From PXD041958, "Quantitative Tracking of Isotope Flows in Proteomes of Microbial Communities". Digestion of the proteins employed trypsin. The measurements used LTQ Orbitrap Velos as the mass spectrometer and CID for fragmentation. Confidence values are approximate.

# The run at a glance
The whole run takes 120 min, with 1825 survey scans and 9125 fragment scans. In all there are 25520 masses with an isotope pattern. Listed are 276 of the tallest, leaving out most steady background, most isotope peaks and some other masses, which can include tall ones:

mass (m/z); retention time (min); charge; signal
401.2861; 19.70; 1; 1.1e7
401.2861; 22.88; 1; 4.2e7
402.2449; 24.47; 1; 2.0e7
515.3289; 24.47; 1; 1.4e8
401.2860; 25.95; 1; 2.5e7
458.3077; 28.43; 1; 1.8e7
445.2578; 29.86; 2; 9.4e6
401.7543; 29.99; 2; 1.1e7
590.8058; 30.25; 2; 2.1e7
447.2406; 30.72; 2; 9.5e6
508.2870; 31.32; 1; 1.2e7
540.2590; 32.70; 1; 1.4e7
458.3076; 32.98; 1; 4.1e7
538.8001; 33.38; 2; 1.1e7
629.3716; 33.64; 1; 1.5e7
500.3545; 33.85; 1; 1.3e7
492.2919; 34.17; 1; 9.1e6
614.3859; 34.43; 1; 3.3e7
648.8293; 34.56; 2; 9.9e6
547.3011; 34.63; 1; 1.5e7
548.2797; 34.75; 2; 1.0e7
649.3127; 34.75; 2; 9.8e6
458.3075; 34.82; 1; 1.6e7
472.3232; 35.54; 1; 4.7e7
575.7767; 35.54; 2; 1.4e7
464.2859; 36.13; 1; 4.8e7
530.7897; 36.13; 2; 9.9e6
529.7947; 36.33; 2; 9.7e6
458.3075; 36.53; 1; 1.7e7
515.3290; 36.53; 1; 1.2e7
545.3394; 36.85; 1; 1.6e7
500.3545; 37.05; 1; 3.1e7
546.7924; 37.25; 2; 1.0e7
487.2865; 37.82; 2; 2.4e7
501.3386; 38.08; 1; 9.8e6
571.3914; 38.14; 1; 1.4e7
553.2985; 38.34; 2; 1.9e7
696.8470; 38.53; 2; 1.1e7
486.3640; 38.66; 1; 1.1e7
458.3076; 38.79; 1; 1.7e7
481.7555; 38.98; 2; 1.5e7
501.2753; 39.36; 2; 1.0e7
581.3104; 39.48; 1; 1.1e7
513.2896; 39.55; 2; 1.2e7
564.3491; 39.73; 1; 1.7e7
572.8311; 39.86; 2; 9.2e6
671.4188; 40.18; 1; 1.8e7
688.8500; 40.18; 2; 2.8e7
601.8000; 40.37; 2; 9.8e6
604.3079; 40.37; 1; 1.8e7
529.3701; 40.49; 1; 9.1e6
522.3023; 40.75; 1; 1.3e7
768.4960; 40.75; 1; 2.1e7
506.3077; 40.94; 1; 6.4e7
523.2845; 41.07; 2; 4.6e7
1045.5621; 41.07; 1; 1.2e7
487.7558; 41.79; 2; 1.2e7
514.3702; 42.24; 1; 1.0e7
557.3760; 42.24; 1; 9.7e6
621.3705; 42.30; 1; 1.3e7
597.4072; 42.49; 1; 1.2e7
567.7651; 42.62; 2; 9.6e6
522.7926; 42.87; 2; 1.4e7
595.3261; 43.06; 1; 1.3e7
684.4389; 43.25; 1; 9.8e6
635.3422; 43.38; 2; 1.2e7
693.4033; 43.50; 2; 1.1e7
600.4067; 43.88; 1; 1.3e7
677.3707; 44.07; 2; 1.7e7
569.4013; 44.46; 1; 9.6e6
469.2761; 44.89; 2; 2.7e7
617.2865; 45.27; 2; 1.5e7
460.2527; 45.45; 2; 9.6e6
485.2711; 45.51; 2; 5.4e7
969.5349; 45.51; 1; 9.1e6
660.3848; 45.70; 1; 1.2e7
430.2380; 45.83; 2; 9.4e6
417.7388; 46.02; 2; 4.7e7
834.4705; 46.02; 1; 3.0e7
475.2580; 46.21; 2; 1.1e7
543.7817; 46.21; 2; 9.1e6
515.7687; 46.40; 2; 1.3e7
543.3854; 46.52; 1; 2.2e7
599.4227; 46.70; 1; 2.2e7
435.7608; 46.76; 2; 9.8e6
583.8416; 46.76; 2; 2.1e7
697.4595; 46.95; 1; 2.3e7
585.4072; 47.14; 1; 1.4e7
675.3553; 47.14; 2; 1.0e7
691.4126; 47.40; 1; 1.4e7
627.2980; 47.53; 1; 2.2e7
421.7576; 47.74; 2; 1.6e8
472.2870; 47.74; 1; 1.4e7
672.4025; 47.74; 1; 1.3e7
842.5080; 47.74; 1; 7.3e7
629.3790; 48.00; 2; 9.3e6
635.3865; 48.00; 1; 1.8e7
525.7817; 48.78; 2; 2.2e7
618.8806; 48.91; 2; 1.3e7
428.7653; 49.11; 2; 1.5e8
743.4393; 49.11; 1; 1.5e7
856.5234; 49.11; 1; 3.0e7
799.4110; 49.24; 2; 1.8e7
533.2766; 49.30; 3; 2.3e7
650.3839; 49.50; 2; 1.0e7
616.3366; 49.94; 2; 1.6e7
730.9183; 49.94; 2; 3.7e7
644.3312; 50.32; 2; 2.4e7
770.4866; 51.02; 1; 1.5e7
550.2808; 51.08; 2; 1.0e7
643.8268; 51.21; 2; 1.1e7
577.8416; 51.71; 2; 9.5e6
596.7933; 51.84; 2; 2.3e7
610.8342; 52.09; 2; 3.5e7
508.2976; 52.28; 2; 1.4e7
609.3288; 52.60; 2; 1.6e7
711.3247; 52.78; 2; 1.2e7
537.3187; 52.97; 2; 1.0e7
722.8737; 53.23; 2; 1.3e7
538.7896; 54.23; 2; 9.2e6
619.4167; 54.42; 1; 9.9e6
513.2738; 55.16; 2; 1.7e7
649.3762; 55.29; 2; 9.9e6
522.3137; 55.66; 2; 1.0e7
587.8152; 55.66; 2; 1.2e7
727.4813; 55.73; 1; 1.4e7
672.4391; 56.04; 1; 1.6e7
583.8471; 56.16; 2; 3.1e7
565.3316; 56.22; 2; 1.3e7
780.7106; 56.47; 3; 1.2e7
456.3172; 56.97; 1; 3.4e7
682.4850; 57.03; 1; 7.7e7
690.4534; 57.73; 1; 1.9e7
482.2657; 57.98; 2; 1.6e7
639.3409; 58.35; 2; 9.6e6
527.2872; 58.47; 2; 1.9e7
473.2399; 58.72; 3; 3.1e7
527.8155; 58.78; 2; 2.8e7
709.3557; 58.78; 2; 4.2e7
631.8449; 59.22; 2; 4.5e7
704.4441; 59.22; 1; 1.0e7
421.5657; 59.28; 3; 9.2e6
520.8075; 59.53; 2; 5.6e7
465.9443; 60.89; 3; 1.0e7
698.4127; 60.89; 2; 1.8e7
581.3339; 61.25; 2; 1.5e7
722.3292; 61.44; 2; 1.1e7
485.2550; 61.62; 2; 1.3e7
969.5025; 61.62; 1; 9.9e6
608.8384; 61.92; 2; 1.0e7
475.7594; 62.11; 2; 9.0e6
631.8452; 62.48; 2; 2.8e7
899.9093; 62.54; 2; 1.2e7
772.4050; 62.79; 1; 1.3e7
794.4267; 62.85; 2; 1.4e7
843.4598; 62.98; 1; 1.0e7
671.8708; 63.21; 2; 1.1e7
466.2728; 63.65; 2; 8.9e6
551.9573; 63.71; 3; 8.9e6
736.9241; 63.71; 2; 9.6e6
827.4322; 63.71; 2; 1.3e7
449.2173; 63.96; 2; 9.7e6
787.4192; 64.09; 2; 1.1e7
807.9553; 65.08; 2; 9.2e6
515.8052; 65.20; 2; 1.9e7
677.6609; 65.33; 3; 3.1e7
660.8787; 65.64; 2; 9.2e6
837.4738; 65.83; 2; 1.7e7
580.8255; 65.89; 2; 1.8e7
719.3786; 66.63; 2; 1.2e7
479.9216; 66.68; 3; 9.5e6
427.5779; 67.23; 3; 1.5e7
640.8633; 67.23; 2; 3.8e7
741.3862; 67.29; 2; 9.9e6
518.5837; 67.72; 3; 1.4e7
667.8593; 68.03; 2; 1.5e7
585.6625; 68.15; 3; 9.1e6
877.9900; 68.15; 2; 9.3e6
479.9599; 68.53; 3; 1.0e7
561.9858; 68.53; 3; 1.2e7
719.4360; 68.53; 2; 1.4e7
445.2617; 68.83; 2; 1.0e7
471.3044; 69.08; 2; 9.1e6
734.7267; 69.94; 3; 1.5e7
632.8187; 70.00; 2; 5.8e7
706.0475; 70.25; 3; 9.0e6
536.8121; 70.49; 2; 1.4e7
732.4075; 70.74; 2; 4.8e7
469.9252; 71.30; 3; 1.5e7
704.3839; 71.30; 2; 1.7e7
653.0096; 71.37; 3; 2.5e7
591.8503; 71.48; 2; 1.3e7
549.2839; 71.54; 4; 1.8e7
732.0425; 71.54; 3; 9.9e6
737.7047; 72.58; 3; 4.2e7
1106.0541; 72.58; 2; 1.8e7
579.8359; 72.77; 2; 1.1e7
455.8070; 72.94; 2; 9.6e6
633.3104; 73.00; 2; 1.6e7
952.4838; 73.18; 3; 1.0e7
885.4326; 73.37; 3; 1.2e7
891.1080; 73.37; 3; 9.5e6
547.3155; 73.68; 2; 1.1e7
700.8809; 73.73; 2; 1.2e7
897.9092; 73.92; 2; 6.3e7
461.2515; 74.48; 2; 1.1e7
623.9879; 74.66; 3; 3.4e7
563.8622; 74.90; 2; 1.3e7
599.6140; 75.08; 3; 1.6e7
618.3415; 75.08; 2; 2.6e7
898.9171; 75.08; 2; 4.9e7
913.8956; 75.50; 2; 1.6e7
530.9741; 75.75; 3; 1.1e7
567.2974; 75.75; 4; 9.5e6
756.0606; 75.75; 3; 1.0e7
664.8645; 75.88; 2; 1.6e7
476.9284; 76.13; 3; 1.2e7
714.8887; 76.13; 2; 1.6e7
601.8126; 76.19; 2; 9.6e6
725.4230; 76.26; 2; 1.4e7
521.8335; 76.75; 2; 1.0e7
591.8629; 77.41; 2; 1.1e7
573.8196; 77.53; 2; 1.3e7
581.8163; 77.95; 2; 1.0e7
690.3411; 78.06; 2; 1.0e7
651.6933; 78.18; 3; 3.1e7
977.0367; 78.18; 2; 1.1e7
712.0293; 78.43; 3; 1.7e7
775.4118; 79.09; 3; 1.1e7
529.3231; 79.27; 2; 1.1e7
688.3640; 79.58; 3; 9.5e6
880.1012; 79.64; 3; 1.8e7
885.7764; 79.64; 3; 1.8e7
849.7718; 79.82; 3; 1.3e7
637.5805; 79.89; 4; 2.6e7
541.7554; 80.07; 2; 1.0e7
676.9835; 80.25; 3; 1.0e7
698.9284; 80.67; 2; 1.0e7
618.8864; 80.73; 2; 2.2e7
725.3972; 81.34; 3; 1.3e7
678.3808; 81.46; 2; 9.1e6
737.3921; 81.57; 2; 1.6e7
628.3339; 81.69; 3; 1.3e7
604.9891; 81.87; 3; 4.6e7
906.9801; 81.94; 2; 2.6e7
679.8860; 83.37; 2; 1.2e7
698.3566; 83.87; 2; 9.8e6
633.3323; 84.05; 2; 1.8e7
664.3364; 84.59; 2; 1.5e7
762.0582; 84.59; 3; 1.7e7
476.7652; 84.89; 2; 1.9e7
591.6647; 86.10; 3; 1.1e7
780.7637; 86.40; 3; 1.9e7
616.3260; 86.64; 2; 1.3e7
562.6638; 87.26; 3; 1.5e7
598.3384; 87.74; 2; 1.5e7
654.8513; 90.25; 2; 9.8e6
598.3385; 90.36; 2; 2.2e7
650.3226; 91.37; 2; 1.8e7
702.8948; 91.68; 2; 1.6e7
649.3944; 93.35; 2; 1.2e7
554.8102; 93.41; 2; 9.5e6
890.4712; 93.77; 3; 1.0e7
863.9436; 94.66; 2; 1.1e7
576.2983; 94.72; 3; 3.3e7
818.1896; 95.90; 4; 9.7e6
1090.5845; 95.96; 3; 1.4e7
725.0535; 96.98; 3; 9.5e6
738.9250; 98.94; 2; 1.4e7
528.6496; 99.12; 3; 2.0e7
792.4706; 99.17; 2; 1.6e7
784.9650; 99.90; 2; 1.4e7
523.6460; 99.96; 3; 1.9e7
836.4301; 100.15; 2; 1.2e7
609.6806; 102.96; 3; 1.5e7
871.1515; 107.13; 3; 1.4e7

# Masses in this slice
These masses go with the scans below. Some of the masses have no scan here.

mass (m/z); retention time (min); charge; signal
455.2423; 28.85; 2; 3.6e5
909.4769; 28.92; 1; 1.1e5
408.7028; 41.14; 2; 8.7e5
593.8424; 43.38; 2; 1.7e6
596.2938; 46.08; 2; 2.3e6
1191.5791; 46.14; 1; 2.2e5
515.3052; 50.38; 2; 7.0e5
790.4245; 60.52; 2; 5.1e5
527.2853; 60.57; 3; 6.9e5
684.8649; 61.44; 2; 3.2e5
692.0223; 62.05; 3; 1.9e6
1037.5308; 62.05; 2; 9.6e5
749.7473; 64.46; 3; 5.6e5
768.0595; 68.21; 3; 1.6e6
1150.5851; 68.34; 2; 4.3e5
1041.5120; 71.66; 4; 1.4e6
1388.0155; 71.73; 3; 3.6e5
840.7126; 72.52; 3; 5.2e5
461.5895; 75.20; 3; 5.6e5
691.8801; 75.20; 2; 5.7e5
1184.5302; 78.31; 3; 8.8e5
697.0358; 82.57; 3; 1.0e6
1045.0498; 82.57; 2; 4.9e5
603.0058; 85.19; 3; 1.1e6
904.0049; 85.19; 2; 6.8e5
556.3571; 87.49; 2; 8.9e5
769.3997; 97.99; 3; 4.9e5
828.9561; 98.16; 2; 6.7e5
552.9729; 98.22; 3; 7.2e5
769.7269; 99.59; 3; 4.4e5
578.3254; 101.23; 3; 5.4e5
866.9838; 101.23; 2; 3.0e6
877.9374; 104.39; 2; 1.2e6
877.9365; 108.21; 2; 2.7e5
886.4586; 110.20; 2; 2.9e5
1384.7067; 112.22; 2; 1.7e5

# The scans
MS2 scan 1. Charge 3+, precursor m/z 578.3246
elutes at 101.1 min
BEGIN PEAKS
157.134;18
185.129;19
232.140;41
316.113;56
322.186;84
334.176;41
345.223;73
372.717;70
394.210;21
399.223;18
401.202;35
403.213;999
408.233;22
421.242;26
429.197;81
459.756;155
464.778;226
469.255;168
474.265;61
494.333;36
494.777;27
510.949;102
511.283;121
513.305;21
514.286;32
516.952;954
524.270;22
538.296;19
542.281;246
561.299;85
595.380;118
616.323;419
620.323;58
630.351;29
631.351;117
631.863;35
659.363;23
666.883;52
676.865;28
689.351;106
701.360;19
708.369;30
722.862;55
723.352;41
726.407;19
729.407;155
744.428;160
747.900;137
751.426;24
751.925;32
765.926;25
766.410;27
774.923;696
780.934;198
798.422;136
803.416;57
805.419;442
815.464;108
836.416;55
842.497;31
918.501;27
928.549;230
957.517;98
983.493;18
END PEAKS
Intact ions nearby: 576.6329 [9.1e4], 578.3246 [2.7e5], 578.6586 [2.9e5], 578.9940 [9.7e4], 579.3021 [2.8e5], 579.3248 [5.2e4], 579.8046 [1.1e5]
Top candidate: AIPVLTGYLPFSELGR, secure, 99%
Ion assignments: a2+ at 157.13 | b2+ at 185.13 | y2+ at 232.14 | internal-GYL at 334.18 | y3+ at 345.22 | y7-H2O++ at 394.21 | y7++ at 403.21 | y8++ at 459.76 | y4+ at 474.27 | b5+ at 494.33 | y14+++ at 516.95 | y5+ at 561.30 | b6+ at 595.38 | y11++ at 620.32 | y12++ at 676.87 | y6+ at 708.37 | y14-H2O++ at 765.93 | y14-NH3++ at 766.41 | y14++ at 774.92 | y7+ at 805.42 | b8+ at 815.46 | y8+ at 918.50 | b9+ at 928.55

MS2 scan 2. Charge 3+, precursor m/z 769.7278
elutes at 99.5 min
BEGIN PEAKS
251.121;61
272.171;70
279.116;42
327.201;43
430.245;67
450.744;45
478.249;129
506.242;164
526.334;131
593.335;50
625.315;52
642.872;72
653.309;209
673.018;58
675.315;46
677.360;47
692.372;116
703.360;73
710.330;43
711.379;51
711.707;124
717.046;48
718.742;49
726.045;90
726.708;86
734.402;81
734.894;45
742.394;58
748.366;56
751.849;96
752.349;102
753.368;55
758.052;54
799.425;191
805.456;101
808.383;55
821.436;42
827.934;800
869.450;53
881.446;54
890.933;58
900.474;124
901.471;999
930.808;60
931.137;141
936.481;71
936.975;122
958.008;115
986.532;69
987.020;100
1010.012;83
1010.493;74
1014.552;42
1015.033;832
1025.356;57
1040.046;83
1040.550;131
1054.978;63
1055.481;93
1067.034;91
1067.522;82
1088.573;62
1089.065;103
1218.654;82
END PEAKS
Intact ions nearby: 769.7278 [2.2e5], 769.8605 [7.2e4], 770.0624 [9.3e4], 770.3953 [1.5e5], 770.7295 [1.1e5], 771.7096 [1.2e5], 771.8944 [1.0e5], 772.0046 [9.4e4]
Top candidate: MFGGLFGGGDIEILPQ[+0.9840]ELKER, probable, 90%
Ion assignments: a2+ at 251.12 | b2+ at 279.12 | y7++ at 450.74 | a5+ at 478.25 | b5+ at 506.24 | a6+ at 625.32 | b6+ at 653.31 | b7+ at 710.33 | y20+++ at 726.05 | y12++ at 742.39 | y14++ at 799.43 | y15++ at 827.93 | y7+ at 900.47 | y16++ at 901.47 | y17++ at 958.01 | y18++ at 986.53 | y19++ at 1015.03 | b20++ at 1067.03 | y20++ at 1088.57 | y20++ iso1 at 1089.07

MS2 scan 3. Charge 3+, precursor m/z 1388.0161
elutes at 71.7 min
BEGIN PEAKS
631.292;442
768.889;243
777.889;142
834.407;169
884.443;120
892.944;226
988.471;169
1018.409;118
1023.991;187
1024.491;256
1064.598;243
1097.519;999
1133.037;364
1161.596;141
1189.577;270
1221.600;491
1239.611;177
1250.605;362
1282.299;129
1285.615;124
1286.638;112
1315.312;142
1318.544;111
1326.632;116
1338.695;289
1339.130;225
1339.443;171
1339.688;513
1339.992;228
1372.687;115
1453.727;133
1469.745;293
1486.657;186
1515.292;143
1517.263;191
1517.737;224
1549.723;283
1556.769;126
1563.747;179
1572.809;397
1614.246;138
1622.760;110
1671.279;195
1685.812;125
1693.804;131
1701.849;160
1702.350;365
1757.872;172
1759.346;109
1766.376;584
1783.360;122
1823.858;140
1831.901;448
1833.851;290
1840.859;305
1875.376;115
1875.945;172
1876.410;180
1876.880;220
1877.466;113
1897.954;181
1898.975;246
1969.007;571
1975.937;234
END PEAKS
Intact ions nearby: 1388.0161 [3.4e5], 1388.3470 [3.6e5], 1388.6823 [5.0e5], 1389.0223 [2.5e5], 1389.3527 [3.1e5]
Top candidate: AIVESPPKLEGSNMTMVLAPANAPTRPAGKDEEEPSEVAE, probable, 90%
Ion assignments: y6+ at 631.29 | b15-H2O++ at 768.89 | b15++ at 777.89 | b16-H2O++ at 834.41 | b17-NH3++ at 884.44 | b17++ at 892.94 | y9+ at 1018.41 | b10+ at 1064.60 | y21++ at 1097.52 | y22++ at 1133.04 | b23++ at 1161.60 | y23++ at 1189.58 | y12+ at 1318.54 | y38+++ at 1326.63 | b26++ at 1338.70 | b14+ at 1453.73 | y14+ at 1486.66 | b30++ at 1515.29 | y30++ at 1549.72 | b31++ at 1572.81 | y31++ at 1614.25 | b16+ at 1685.81 | b33++ at 1701.85 | b33++ iso1 at 1702.35 | b34-NH3++ at 1757.87 | b34++ at 1766.38 | y34++ at 1783.36 | y17-NH3+ at 1823.86 | y35++ at 1831.90 | y17+ at 1840.86 | y36++ at 1875.38 | b18+ at 1897.95 | b19+ at 1969.01

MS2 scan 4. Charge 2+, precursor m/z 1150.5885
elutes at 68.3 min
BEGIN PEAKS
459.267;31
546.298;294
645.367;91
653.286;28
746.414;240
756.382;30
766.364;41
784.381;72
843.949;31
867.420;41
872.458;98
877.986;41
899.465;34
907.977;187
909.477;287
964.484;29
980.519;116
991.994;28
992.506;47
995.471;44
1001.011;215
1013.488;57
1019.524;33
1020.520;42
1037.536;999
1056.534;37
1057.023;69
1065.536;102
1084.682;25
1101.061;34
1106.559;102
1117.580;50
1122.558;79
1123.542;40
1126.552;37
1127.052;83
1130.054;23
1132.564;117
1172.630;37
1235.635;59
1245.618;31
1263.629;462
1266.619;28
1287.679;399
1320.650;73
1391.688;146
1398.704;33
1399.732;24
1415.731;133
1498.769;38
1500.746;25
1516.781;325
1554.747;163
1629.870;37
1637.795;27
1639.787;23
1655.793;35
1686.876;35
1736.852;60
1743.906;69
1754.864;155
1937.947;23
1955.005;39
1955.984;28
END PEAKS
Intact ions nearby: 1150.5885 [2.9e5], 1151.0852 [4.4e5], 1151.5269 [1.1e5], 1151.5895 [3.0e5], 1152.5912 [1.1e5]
Top candidate: VAEGEAGGITQHIGAYTVSINGR, secure, 99%
Ion assignments: y4+ at 459.27 | y5+ at 546.30 | y6+ at 645.37 | b8-H2O+ at 653.29 | y7+ at 746.41 | a9+ at 756.38 | b9-H2O+ at 766.36 | b9+ at 784.38 | y16++ at 843.95 | b10-H2O+ at 867.42 | y17++ at 872.46 | y18-NH3++ at 899.47 | y18++ at 907.98 | y8+ at 909.48 | y9+ at 980.52 | y20-H2O++ at 991.99 | y20-NH3++ at 992.51 | b11-H2O+ at 995.47 | y20++ at 1001.01 | b11+ at 1013.49 | y10-H2O+ at 1019.52 | y10-H2O+ iso1 at 1020.52 | y10+ at 1037.54 | y21-H2O++ at 1056.53 | y21-NH3++ at 1057.02 | y21++ at 1065.54 | a13+ at 1235.64 | b13-H2O+ at 1245.62 | b13+ at 1263.63 | y12+ at 1287.68 | b14+ at 1320.65 | b15+ at 1391.69 | y13-NH3+ at 1398.70 | y13+ at 1415.73 | y14-H2O+ at 1498.77 | y14+ at 1516.78 | b16+ at 1554.75 | y15+ at 1629.87 | b17-H2O+ at 1637.80 | b17+ at 1655.79 | y16+ at 1686.88 | b18-H2O+ at 1736.85 | y17+ at 1743.91 | b18+ at 1754.86 | b20-NH3+ at 1937.95

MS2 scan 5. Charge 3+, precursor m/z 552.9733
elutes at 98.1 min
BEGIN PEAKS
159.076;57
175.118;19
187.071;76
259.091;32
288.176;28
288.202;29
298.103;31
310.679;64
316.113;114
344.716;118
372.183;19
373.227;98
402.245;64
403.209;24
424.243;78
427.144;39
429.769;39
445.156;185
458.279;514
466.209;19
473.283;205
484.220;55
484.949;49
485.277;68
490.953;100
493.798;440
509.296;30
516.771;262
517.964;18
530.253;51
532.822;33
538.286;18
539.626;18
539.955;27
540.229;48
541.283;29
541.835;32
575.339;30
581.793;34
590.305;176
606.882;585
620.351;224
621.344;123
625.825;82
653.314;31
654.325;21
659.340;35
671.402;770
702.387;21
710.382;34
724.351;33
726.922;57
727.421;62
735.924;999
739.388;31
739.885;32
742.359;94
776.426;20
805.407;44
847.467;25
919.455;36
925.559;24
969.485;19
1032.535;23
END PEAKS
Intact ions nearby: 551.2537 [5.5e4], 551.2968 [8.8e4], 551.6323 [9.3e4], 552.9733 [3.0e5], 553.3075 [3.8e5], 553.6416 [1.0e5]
Top candidate: DAEQ[+0.9840]ILAGLGLPFRR, secure, 99%
Ion assignments: a2+ at 159.08 | y1+ at 175.12 | b2+ at 187.07 | internal-EQ[+0.9840] at 259.09 | y4++ at 288.18 | b3-H2O+ at 298.10 | b3+ at 316.11 | y5++ at 344.72 | y6++ at 373.23 | b4-H2O+ at 427.14 | y7++ at 429.77 | b4+ at 445.16 | y8++ at 458.28 | y13+++ at 490.95 | y9++ at 493.80 | b5-H2O+ at 540.23 | y4+ at 575.34 | y11++ at 606.88 | b6-H2O+ at 653.31 | y12++ at 671.40 | b7-H2O+ at 724.35 | y13-H2O++ at 726.92 | y13-H2O++ iso1 at 727.42 | y13++ at 735.92 | b7+ at 742.36 | b10+ at 969.49

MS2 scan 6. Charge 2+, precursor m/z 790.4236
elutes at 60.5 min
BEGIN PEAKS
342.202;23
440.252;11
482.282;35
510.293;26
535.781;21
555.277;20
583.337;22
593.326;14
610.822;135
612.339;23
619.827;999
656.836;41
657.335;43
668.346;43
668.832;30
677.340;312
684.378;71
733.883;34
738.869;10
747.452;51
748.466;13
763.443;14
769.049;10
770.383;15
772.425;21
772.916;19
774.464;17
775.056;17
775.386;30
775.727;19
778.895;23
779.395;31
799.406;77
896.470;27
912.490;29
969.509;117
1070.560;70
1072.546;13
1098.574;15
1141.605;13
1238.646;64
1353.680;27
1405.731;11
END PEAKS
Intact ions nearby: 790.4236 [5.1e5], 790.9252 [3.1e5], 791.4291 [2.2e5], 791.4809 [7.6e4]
Top candidate: ILDPATGIDTTGHLR, secure, 99%
Ion assignments: b3+ at 342.20 | internal-PATGI at 440.25 | y4+ at 482.28 | b5+ at 510.29 | y10++ at 535.78 | internal-PATGID at 555.28 | y5+ at 583.34 | b6-H2O+ at 593.33 | y12-H2O++ at 610.82 | y12++ at 619.83 | y13-NH3++ at 668.83 | y13++ at 677.34 | y6+ at 684.38 | y14++ at 733.88 | b8-H2O+ at 763.44 | y7+ at 799.41 | b9+ at 896.47 | y8+ at 912.49 | y9+ at 969.51 | y10+ at 1070.56 | b11+ at 1098.57 | y11+ at 1141.61 | y12+ at 1238.65 | y13+ at 1353.68 | b14+ at 1405.73

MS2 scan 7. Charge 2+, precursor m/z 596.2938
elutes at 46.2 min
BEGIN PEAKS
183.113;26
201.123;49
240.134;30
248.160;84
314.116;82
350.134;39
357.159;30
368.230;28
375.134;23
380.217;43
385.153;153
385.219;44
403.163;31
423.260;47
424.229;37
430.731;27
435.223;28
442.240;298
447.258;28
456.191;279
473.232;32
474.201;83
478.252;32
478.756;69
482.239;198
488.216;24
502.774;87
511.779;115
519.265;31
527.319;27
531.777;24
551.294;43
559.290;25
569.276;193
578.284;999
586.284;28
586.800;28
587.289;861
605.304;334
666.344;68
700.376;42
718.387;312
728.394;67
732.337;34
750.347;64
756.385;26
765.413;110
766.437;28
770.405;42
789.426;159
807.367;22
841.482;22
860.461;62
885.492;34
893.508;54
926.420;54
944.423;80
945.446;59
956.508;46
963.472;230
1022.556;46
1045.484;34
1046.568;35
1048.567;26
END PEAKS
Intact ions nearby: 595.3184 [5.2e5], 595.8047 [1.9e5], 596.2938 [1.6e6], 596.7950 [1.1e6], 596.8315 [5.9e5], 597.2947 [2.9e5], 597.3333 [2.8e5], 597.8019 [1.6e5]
Top candidate: EVCAALYGHTK, secure, 99%
Ion assignments: a2+ at 201.12 | y2+ at 248.16 | b3-H2O+ at 314.12 | b4-H2O+ at 385.15 | y3+ at 385.22 | b4+ at 403.16 | y4-H2O+ at 424.23 | y8++ at 430.73 | y4+ at 442.24 | b5-H2O+ at 456.19 | y9-H2O++ at 473.23 | b5+ at 474.20 | y9++ at 482.24 | y10++ at 531.78 | a6+ at 559.29 | b6-H2O+ at 569.28 | b6+ at 587.29 | y5+ at 605.30 | y6-H2O+ at 700.38 | y6+ at 718.39 | b7-H2O+ at 732.34 | b7+ at 750.35 | y7+ at 789.43 | b8+ at 807.37 | y8+ at 860.46 | b9-H2O+ at 926.42 | b9+ at 944.42 | y9+ at 963.47 | b10+ at 1045.48

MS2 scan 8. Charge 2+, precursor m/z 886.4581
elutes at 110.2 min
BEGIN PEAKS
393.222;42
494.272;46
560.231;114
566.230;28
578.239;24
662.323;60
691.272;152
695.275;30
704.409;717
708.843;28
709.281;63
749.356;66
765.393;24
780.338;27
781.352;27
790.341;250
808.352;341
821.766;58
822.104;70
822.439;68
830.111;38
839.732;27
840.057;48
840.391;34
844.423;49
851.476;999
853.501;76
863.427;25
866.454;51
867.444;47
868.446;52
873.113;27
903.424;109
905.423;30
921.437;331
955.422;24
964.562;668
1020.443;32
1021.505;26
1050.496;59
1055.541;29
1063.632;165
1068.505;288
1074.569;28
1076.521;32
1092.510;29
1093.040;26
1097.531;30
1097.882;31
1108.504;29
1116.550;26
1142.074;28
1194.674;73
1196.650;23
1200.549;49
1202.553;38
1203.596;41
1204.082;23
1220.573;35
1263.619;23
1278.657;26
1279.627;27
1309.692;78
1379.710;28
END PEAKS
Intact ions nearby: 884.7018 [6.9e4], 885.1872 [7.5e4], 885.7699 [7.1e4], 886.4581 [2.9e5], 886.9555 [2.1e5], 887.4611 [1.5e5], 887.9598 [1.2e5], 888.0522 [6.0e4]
Top candidate: EIGYDMVIFPLTAFR, secure, 99%
Ion assignments: y3+ at 393.22 | y4+ at 494.27 | b5-H2O+ at 560.23 | b5+ at 578.24 | b6-H2O+ at 691.27 | y6+ at 704.41 | b6+ at 709.28 | y13++ at 765.39 | b7-H2O+ at 790.34 | b7+ at 808.35 | y7+ at 851.48 | b8-H2O+ at 903.42 | b8+ at 921.44 | y8+ at 964.56 | b9-H2O+ at 1050.50 | y9+ at 1063.63 | b9+ at 1068.51 | y10+ at 1194.67 | b11+ at 1278.66 | y11+ at 1309.69 | b12+ at 1379.71

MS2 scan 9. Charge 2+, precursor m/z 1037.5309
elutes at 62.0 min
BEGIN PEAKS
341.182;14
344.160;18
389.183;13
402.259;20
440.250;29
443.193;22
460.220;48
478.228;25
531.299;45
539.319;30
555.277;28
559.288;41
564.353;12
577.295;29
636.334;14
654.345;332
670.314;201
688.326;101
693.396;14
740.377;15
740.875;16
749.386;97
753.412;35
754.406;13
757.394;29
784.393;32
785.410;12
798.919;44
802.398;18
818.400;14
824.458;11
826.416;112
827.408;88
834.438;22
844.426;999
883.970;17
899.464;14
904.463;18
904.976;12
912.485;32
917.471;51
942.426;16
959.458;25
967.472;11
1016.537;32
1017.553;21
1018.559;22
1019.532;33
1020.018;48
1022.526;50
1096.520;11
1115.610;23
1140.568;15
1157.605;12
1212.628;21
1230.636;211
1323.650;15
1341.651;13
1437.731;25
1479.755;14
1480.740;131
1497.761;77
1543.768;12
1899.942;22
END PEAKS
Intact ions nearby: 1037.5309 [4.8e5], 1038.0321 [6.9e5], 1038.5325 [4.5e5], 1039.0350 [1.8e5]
Top candidate: SYGVAVPSGVVVDSPEEARR, secure, 99%
Ion assignments: internal-VPSG at 341.18 | b4-H2O+ at 389.18 | y3+ at 402.26 | internal-PSGVV at 440.25 | b5-H2O+ at 460.22 | b5+ at 478.23 | y4+ at 531.30 | internal-PSGVVV at 539.32 | b6-H2O+ at 559.29 | b6+ at 577.30 | y14-NH3++ at 740.88 | y14++ at 749.39 | y6+ at 757.39 | y15++ at 798.92 | b9+ at 818.40 | y7-H2O+ at 826.42 | y7-NH3+ at 827.41 | y16++ at 834.44 | y7+ at 844.43 | y17++ at 883.97 | b10-H2O+ at 899.46 | y18++ at 912.49 | b10+ at 917.47 | y8-NH3+ at 942.43 | y8+ at 959.46 | b11+ at 1016.54 | b12+ at 1115.61 | y10-NH3+ at 1140.57 | b13-H2O+ at 1212.63 | b13+ at 1230.64 | y14-H2O+ at 1479.76 | y14-NH3+ at 1480.74 | y14+ at 1497.76 | b16+ at 1543.77 | b19+ at 1899.94

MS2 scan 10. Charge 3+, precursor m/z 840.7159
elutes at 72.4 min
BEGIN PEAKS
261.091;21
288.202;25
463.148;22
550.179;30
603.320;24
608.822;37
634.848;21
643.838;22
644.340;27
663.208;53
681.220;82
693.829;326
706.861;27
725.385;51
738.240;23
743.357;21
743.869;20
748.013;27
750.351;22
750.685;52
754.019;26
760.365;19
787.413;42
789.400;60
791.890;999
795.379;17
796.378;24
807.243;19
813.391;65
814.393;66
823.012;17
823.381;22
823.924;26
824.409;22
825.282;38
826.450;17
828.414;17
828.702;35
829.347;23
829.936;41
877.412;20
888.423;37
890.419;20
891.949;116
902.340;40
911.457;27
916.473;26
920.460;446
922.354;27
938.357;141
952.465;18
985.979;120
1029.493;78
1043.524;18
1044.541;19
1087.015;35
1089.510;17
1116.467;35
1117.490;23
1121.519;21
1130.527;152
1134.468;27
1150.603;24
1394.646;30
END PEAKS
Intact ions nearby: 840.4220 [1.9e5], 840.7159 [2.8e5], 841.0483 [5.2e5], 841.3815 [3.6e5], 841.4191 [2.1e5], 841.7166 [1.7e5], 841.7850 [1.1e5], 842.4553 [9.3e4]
Top candidate: MESDSMGSIPVPAEHYWGAQTAR, secure, 99%
Ion assignments: b2+ at 261.09 | b4+ at 463.15 | b5+ at 550.18 | y6+ at 603.32 | b6-H2O+ at 663.21 | b6+ at 681.22 | y12++ at 693.83 | b7+ at 738.24 | y13++ at 743.36 | y21+++ at 754.02 | y7+ at 789.40 | y14++ at 791.89 | b8+ at 825.28 | y16++ at 891.95 | y17-H2O++ at 911.46 | y17++ at 920.46 | b9+ at 938.36 | y8+ at 952.47 | y18++ at 985.98 | y19++ at 1029.49 | y20++ at 1087.02 | y9+ at 1089.51 | b11-H2O+ at 1116.47 | y21-H2O++ at 1121.52 | y21++ at 1130.53 | b11+ at 1134.47

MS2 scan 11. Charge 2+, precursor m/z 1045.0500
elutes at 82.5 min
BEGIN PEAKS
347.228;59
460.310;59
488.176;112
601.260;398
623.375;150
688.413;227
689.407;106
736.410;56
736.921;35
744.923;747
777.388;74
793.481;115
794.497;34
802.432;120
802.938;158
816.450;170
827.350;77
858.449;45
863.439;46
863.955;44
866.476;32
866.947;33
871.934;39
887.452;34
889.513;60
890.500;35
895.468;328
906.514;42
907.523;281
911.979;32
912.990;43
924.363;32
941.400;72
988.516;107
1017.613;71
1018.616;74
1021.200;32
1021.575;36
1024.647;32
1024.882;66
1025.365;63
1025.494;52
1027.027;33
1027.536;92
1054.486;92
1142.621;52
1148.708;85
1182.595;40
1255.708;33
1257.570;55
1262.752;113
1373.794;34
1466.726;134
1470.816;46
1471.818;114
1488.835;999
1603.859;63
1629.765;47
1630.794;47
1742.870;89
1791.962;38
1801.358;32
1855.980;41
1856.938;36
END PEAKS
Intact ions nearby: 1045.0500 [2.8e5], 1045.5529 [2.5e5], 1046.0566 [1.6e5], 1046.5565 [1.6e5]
Top candidate: IWGEDPENIKNGIYILSK, secure, 99%
Ion assignments: y3+ at 347.23 | y4+ at 460.31 | internal-WGED at 488.18 | b5+ at 601.26 | y5+ at 623.38 | y13-NH3++ at 736.41 | y13++ at 744.92 | y7+ at 793.48 | y14++ at 802.43 | y14++ iso1 at 802.94 | b7+ at 827.35 | y15-NH3++ at 858.45 | b15-NH3++ at 863.44 | y15++ at 866.95 | b15++ at 871.93 | y8-H2O+ at 889.51 | y8-NH3+ at 890.50 | y16++ at 895.47 | y8+ at 907.52 | b8-NH3+ at 924.36 | b8+ at 941.40 | y17++ at 988.52 | y9-H2O+ at 1017.61 | y9-H2O+ iso1 at 1018.62 | b9+ at 1054.49 | y10+ at 1148.71 | b10+ at 1182.60 | y11+ at 1262.75 | y12-H2O+ at 1373.79 | b13+ at 1466.73 | y13-H2O+ at 1470.82 | y13-NH3+ at 1471.82 | y13+ at 1488.84 | y14+ at 1603.86 | b14+ at 1629.77 | b15+ at 1742.87 | b16+ at 1855.98

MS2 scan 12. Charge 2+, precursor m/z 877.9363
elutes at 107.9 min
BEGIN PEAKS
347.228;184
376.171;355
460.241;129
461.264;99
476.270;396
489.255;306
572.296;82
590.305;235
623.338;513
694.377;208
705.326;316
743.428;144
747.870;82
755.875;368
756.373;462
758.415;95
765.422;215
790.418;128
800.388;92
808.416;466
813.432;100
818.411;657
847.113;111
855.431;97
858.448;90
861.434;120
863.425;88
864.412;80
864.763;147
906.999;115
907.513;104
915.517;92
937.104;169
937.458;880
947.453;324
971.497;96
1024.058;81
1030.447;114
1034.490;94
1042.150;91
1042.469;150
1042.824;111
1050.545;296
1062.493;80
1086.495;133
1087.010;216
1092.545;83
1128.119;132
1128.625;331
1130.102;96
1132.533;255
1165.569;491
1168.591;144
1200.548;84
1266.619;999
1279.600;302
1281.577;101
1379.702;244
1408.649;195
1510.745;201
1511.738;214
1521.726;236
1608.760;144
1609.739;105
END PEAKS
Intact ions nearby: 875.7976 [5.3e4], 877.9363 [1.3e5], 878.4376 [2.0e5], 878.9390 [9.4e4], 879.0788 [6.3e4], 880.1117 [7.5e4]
Top candidate: MIMITDIENAFELSK, secure, 99%
Ion assignments: y3+ at 347.23 | b3+ at 376.17 | a4+ at 461.26 | y4+ at 476.27 | b4+ at 489.26 | b5-H2O+ at 572.30 | b5+ at 590.31 | y5+ at 623.34 | y6+ at 694.38 | b6+ at 705.33 | y13++ at 755.88 | y13++ iso1 at 756.37 | a7+ at 790.42 | y7+ at 808.42 | b7+ at 818.41 | y8+ at 937.46 | b8+ at 947.45 | y9+ at 1050.55 | b10+ at 1132.53 | y10+ at 1165.57 | y11+ at 1266.62 | b11+ at 1279.60 | y12+ at 1379.70 | b12+ at 1408.65 | y13+ at 1510.75 | y13+ iso1 at 1511.74 | b13+ at 1521.73 | b14+ at 1608.76

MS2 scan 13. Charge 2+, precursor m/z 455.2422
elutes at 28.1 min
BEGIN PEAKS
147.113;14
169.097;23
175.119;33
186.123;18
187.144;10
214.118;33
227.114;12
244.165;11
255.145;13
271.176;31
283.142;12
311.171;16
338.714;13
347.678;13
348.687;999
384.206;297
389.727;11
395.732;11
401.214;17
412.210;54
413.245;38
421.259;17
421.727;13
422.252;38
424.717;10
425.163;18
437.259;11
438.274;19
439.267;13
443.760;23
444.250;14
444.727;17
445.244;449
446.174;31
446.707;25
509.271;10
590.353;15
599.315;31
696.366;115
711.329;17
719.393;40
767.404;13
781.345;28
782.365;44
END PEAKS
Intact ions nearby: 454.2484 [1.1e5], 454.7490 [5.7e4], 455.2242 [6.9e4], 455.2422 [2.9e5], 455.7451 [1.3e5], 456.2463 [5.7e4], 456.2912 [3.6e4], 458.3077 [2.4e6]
Top candidate: AAAPPTPER, probable, 95%
Ion assignments: internal-AP at 169.10 | y1+ at 175.12 | a3+ at 186.12 | b3+ at 214.12 | b4+ at 311.17 | y6++ at 348.69 | y7++ at 384.21 | y3+ at 401.21 | b6+ at 509.27 | y5+ at 599.32 | y6+ at 696.37 | y7+ at 767.40

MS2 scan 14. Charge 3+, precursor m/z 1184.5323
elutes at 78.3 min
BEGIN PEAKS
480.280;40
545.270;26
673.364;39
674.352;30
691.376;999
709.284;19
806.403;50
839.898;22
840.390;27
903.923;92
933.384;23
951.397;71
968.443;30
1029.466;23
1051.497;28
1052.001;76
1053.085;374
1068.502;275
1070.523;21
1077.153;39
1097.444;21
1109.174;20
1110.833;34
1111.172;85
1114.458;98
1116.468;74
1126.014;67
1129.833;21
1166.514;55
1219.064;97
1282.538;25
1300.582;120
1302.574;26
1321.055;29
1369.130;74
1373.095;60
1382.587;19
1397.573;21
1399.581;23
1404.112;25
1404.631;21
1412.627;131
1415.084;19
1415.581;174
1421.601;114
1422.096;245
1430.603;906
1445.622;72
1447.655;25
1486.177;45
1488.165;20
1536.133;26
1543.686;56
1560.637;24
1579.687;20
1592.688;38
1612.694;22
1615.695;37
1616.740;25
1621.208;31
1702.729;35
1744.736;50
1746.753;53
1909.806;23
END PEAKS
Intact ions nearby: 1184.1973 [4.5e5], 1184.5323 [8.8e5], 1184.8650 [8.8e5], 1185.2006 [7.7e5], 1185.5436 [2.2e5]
Top candidate: YGTGSNFSHYSVDSIEGAWNTGREEDPNLGYK with an M+1 precursor, secure, 99%
Ion assignments: y4+ at 480.28 | internal-PNLGY at 545.27 | y6-NH3+ at 674.35 | y6+ at 691.38 | b7-H2O+ at 709.28 | y7+ at 806.40 | y14++ at 839.90 | y16++ at 903.92 | b9-H2O+ at 933.38 | b9+ at 951.40 | y17++ at 968.44 | y19++ at 1068.50 | y29+++ at 1077.15 | b10-NH3+ at 1097.44 | y30+++ at 1110.83 | y30+++ iso1 at 1111.17 | b10+ at 1114.46 | y20++ at 1126.01 | y31+++ at 1129.83 | y22++ at 1219.06 | b12-H2O+ at 1282.54 | y24++ at 1369.13 | b25++ at 1373.10 | b13-H2O+ at 1397.57 | y25-NH3++ at 1404.11 | y25++ at 1412.63 | b13+ at 1415.58 | b26-H2O++ at 1421.60 | b26-NH3++ at 1422.10 | b26++ at 1430.60 | y26++ at 1486.18 | b28++ at 1536.13 | b29++ at 1592.69 | b30-NH3++ at 1612.69 | b15+ at 1615.70 | b30++ at 1621.21 | b31++ at 1702.73 | b16+ at 1744.74

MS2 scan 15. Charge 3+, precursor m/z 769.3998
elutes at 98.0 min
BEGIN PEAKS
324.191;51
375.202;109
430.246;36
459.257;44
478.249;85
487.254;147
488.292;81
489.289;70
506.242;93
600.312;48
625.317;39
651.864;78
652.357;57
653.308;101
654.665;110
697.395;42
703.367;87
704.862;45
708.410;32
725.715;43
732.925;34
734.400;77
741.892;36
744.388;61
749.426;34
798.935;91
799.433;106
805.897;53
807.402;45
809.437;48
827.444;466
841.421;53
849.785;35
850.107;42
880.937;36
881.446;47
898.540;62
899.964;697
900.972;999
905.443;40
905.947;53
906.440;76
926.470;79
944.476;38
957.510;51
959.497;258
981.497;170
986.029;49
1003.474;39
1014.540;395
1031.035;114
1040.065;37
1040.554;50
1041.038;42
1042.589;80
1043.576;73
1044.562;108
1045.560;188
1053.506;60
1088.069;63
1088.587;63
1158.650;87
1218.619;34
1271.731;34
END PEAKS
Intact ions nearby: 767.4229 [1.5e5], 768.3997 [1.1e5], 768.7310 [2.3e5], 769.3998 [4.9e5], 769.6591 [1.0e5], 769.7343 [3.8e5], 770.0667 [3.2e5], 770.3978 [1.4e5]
Against scan 2, the neutral mass is about 0.98 Da lighter. Recurring here: scan 2's b5+ and b6+. Moved by the same mass, divided by the ion's charge: scan 2's y14++ to 798.94, y15++ to 827.44, y16++ to 900.97, y17++ to 957.51, y18++ to 986.03.
Top candidate: MFGGLFGGGDIEILPQELKER, probable, 90%
Ion assignments: internal-FGGL at 375.20 | a5+ at 478.25 | b5+ at 506.24 | a6+ at 625.32 | b6+ at 653.31 | y20+++ at 725.72 | y14++ at 798.94 | y14++ iso1 at 799.43 | y15++ at 827.44 | y16++ at 900.97 | y17++ at 957.51 | y18++ at 986.03 | y19++ at 1014.54 | y20++ at 1088.07

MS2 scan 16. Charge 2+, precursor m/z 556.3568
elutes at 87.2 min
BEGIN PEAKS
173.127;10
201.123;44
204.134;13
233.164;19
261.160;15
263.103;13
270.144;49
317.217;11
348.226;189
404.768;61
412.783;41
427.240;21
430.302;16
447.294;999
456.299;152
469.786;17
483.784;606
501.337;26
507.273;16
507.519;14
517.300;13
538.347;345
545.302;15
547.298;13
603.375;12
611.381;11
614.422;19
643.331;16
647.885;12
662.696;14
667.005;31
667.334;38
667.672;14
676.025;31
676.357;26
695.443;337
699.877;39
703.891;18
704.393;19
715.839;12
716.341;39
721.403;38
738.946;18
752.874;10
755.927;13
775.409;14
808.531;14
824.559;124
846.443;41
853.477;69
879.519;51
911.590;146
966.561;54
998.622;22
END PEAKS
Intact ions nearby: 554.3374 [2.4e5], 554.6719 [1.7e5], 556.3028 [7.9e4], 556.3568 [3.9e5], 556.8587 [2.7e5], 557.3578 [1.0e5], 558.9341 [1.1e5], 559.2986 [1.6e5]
Top candidate: ISSPLIALIGK, secure, 99%
Ion assignments: a2+ at 173.13 | b2+ at 201.12 | y2+ at 204.13 | b3-H2O+ at 270.14 | y3+ at 317.22 | y8++ at 412.78 | y4+ at 430.30 | y9-H2O++ at 447.29 | y9++ at 456.30 | y5+ at 501.34 | b6+ at 611.38 | y6+ at 614.42 | y8+ at 824.56 | y9+ at 911.59 | y10+ at 998.62

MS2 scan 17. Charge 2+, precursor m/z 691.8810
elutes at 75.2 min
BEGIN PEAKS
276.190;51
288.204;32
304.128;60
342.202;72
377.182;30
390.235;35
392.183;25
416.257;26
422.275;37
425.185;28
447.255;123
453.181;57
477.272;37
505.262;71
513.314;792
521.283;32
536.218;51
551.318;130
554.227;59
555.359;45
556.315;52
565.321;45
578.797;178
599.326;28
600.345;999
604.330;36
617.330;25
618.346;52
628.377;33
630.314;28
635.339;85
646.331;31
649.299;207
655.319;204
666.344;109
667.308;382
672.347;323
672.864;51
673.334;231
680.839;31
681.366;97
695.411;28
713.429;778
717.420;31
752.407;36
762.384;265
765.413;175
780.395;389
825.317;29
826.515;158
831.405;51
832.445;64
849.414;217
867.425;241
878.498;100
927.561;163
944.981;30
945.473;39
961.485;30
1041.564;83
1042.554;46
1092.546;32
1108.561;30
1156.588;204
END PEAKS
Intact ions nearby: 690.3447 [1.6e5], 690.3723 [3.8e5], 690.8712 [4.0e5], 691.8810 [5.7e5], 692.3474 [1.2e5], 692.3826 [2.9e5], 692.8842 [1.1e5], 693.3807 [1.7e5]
Top candidate: IIDYLVDEFKK, secure, 99%
Ion assignments: b3+ at 342.20 | internal-IDY at 392.18 | y3+ at 422.28 | a4+ at 477.27 | b4+ at 505.26 | y8++ at 521.28 | y4+ at 551.32 | y9++ at 578.80 | b5+ at 618.35 | y10++ at 635.34 | y5+ at 666.34 | b6+ at 717.42 | y6+ at 765.41 | b7+ at 832.45 | y7+ at 878.50 | b8+ at 961.49 | y8+ at 1041.56 | b9+ at 1108.56 | y9+ at 1156.59

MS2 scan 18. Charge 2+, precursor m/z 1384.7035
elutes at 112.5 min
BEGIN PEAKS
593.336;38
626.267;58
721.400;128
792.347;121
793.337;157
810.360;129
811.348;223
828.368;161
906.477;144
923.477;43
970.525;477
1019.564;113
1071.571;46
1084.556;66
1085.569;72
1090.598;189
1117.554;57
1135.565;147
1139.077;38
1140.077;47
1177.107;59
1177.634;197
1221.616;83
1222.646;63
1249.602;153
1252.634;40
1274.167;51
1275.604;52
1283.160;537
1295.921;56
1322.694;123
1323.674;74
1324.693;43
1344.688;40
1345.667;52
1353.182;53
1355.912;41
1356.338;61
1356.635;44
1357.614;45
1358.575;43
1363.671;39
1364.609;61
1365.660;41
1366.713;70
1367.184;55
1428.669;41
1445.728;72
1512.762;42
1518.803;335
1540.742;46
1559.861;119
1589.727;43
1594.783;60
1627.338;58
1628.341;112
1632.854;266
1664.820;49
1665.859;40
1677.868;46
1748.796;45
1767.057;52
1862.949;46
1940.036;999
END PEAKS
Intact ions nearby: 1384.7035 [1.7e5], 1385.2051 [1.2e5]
Top candidate: TTPDGNIEPPINPVTMALNAGATFVAR with an M+1 precursor, probable, 90%
Ion assignments: y5+ at 593.34 | y7+ at 721.40 | b8-H2O+ at 810.36 | b8-NH3+ at 811.35 | b8+ at 828.37 | y9+ at 906.48 | y19++ at 970.53 | y10+ at 1019.56 | y11+ at 1090.60 | b11-H2O+ at 1117.55 | b11+ at 1135.57 | y22-NH3++ at 1140.08 | y23++ at 1177.11 | a12+ at 1221.62 | b12+ at 1249.60 | y25-H2O++ at 1274.17 | y25++ at 1283.16 | y13+ at 1322.69 | y26-H2O++ at 1324.69 | b14+ at 1445.73 | y15+ at 1518.80 | y16+ at 1632.85 | y19+ at 1940.04

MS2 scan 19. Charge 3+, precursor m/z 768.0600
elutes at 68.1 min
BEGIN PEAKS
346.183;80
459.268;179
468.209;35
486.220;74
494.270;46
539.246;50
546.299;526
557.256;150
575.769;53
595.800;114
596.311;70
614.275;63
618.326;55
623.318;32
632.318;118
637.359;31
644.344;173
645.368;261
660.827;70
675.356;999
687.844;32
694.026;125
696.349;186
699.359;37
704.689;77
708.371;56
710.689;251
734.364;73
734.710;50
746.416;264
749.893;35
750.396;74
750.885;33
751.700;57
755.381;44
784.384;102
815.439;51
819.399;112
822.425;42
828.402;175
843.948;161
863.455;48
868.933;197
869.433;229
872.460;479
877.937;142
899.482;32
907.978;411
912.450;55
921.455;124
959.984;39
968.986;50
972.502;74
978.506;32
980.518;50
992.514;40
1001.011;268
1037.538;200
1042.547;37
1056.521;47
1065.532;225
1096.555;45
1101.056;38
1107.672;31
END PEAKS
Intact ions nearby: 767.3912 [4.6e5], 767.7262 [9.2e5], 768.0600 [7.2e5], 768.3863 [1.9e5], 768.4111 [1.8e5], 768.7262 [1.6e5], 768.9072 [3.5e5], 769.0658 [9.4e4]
Top candidate: VAEGEAGGITQHIGAYTVSINGR with an M+2 precursor, secure, 99%
Ion assignments: y3+ at 346.18 | y4+ at 459.27 | b5-H2O+ at 468.21 | b5+ at 486.22 | b6-H2O+ at 539.25 | y5+ at 546.30 | b6+ at 557.26 | b7+ at 614.28 | b13-H2O++ at 623.32 | b13++ at 632.32 | y12++ at 644.34 | y6+ at 645.37 | b14++ at 660.83 | b15++ at 696.35 | y13++ at 708.37 | y21+++ at 710.69 | y22+++ at 734.36 | y7+ at 746.42 | y14-H2O++ at 749.89 | y14-H2O++ iso1 at 750.40 | b9+ at 784.38 | y15++ at 815.44 | b17-H2O++ at 819.40 | b17++ at 828.40 | y16++ at 843.95 | y17-H2O++ at 863.46 | b18-H2O++ at 868.93 | b18-NH3++ at 869.43 | y17++ at 872.46 | b18++ at 877.94 | y18++ at 907.98 | b19-H2O++ at 912.45 | b19++ at 921.46 | b20-H2O++ at 968.99 | y19++ at 972.50 | y9+ at 980.52 | y20++ at 1001.01 | y10+ at 1037.54 | y21-H2O++ at 1056.52 | y21++ at 1065.53 | y22++ at 1101.06

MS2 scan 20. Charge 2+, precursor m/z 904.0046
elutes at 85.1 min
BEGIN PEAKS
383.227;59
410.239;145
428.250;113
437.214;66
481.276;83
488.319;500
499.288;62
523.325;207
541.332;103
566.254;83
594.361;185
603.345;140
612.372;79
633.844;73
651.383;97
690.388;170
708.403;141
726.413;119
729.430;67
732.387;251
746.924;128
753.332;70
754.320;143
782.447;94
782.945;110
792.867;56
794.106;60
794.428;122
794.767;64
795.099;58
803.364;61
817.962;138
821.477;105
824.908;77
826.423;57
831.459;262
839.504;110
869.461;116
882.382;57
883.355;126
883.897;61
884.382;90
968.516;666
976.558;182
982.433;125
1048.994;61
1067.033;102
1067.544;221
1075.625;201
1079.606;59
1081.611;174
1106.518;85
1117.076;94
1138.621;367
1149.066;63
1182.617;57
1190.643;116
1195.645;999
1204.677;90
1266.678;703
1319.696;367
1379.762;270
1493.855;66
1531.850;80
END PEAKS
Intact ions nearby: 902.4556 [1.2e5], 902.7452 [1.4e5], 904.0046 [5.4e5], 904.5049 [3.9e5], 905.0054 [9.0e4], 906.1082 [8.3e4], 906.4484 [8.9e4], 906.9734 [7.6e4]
Top candidate: TAAALLAGGLHVEDLVTR, secure, 99%
Ion assignments: b5-H2O+ at 410.24 | b5+ at 428.25 | y4+ at 488.32 | b6-H2O+ at 523.33 | b6+ at 541.33 | b7-H2O+ at 594.36 | y5+ at 603.35 | b7+ at 612.37 | y12++ at 633.84 | b8-H2O+ at 651.38 | y13++ at 690.39 | b9-H2O+ at 708.40 | b9+ at 726.41 | y6+ at 732.39 | y14++ at 746.92 | y15++ at 782.45 | y15++ iso1 at 782.95 | y16++ at 817.96 | y7+ at 831.46 | b10+ at 839.50 | y8+ at 968.52 | b11+ at 976.56 | b12+ at 1075.63 | y10+ at 1138.62 | y11+ at 1195.65 | b13+ at 1204.68 | y12+ at 1266.68 | b14+ at 1319.70 | y13+ at 1379.76 | b16+ at 1531.85

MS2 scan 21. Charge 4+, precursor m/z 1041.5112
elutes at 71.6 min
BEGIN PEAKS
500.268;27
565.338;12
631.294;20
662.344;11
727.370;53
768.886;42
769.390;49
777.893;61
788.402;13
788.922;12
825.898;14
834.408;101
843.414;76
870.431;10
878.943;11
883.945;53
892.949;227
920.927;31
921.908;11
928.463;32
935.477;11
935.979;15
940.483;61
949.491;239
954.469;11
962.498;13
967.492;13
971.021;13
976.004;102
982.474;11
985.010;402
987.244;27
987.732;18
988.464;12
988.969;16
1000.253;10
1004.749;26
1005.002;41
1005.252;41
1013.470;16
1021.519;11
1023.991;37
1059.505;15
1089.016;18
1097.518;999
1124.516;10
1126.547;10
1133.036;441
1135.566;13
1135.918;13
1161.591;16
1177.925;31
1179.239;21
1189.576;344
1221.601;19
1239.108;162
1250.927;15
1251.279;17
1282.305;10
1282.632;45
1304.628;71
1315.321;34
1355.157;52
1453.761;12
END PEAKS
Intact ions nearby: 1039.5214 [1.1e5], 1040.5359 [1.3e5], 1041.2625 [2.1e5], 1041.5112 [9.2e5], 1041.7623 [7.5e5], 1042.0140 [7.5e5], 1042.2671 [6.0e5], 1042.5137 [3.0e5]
Top candidate: AIVESPPKLEGSNMTMVLAPANAPTRPAGKDEEEPSEVAE with an M+1 precursor, probable, 90%
Ion assignments: b5+ at 500.27 | internal-PPKLE at 565.34 | y6+ at 631.29 | b14++ at 727.37 | b15-H2O++ at 768.89 | b15-NH3++ at 769.39 | b15++ at 777.89 | b16-H2O++ at 834.41 | b16++ at 843.41 | b17-H2O++ at 883.95 | b17++ at 892.95 | y17++ at 920.93 | b18-H2O++ at 940.48 | b18++ at 949.49 | b19-H2O++ at 976.00 | b19++ at 985.01 | y19++ at 1013.47 | y21-NH3++ at 1089.02 | y21++ at 1097.52 | y22-NH3++ at 1124.52 | y22++ at 1133.04 | b23++ at 1161.59 | b34+++ at 1177.93 | y23++ at 1189.58 | y35+++ at 1221.60 | y24++ at 1239.11 | b37+++ at 1282.31 | b37+++ iso1 at 1282.63 | y25++ at 1304.63 | b38+++ at 1315.32 | y26++ at 1355.16

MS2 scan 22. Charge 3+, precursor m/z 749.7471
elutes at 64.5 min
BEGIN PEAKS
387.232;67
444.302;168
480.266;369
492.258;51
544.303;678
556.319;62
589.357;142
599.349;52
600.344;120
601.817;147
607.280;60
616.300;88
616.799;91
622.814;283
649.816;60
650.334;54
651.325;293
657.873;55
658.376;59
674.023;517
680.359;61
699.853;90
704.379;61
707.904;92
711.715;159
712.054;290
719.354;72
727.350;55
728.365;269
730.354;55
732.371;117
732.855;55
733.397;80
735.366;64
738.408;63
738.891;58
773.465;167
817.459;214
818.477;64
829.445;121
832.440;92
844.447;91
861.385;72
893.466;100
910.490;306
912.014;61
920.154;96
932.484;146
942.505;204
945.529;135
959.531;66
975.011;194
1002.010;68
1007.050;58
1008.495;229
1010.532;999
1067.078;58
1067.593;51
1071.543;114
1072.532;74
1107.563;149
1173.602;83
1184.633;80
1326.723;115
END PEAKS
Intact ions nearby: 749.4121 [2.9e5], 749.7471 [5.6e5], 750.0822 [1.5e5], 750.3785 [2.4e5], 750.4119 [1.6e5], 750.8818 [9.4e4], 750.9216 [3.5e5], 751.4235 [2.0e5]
Top candidate: ILAEGEPTKAYKIQDLEISK with an M+1 precursor, secure, 99%
Ion assignments: y5+ at 589.36 | y18+++ at 674.02 | y6+ at 704.38 | b13++ at 707.90 | y19+++ at 711.72 | y19+++ iso1 at 712.05 | y14++ at 817.46 | b15++ at 829.45 | y7+ at 832.44 | y16++ at 910.49 | y8+ at 945.53 | y17++ at 975.01 | y18-NH3++ at 1002.01 | b18++ at 1007.05 | b10+ at 1010.53 | y19++ at 1067.08 | b11+ at 1173.60

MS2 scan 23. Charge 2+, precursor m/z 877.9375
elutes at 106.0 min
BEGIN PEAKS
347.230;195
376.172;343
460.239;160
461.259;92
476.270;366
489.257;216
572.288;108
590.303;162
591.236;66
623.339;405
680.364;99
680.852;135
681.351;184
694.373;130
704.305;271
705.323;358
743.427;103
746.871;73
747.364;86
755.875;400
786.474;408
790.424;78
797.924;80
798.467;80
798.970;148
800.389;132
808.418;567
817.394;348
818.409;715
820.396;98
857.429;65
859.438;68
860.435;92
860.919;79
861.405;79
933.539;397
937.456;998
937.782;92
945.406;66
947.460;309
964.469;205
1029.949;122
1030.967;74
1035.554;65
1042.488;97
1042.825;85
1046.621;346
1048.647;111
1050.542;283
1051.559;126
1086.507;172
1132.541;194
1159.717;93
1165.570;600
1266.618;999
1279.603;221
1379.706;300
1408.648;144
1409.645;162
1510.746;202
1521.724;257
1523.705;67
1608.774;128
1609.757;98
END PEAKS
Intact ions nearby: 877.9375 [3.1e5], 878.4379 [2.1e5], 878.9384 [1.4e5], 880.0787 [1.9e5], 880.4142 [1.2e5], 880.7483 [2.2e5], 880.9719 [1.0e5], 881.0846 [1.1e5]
Same precursor as scan 12, but 2 min earlier. The peaks in common include that scan's y7+, y8+, y9+, y10+, y11+, y12+, y13+ and y13++.
Top candidate: MIMITDIENAFELSK, secure, 99%
Ion assignments: y3+ at 347.23 | b3+ at 376.17 | a4+ at 461.26 | y4+ at 476.27 | b4+ at 489.26 | b5-H2O+ at 572.29 | b5+ at 590.30 | y5+ at 623.34 | y12-H2O++ at 681.35 | y6+ at 694.37 | b6+ at 705.32 | y13-H2O++ at 746.87 | y13-NH3++ at 747.36 | y13++ at 755.88 | a7+ at 790.42 | y7+ at 808.42 | b7+ at 818.41 | y8+ at 937.46 | b8+ at 947.46 | y9+ at 1050.54 | b10+ at 1132.54 | y10+ at 1165.57 | y11+ at 1266.62 | b11+ at 1279.60 | y12+ at 1379.71 | b12+ at 1408.65 | b12+ iso1 at 1409.65 | y13+ at 1510.75 | b13+ at 1521.72 | b14+ at 1608.77

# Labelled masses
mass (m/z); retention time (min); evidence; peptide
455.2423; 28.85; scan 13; AAAPPTPER
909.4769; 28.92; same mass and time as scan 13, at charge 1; AAAPPTPER
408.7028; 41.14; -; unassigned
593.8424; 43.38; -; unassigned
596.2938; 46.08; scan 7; EVCAALYGHTK
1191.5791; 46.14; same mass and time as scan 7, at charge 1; EVCAALYGHTK
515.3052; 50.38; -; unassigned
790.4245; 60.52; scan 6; ILDPATGIDTTGHLR
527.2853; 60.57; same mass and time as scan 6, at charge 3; ILDPATGIDTTGHLR
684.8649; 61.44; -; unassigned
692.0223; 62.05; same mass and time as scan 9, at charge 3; SYGVAVPSGVVVDSPEEARR
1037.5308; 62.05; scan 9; SYGVAVPSGVVVDSPEEARR
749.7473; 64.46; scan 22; ILAEGEPTKAYKIQDLEISK with an M+1 precursor
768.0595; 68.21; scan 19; VAEGEAGGITQHIGAYTVSINGR with an M+2 precursor
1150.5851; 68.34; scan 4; VAEGEAGGITQHIGAYTVSINGR
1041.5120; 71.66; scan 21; AIVESPPKLEGSNMTMVLAPANAPTRPAGKDEEEPSEVAE with an M+1 precursor
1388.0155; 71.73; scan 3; AIVESPPKLEGSNMTMVLAPANAPTRPAGKDEEEPSEVAE
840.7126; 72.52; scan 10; MESDSMGSIPVPAEHYWGAQTAR
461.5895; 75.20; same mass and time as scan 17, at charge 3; IIDYLVDEFKK
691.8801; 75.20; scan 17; IIDYLVDEFKK
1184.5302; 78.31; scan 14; YGTGSNFSHYSVDSIEGAWNTGREEDPNLGYK with an M+1 precursor
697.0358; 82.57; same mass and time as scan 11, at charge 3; IWGEDPENIKNGIYILSK
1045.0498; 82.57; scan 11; IWGEDPENIKNGIYILSK
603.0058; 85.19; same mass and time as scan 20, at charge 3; TAAALLAGGLHVEDLVTR
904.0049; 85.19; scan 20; TAAALLAGGLHVEDLVTR
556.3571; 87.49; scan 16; ISSPLIALIGK
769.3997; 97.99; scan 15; MFGGLFGGGDIEILPQELKER
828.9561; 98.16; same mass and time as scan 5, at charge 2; DAEQ[+0.9840]ILAGLGLPFRR
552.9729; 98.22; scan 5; DAEQ[+0.9840]ILAGLGLPFRR
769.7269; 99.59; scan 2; MFGGLFGGGDIEILPQ[+0.9840]ELKER
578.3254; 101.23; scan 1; AIPVLTGYLPFSELGR
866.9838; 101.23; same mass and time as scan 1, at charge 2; AIPVLTGYLPFSELGR
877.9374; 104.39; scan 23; MIMITDIENAFELSK
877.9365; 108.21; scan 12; MIMITDIENAFELSK
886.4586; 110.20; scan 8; EIGYDMVIFPLTAFR
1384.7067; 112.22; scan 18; TTPDGNIEPPINPVTMALNAGATFVAR with an M+1 precursor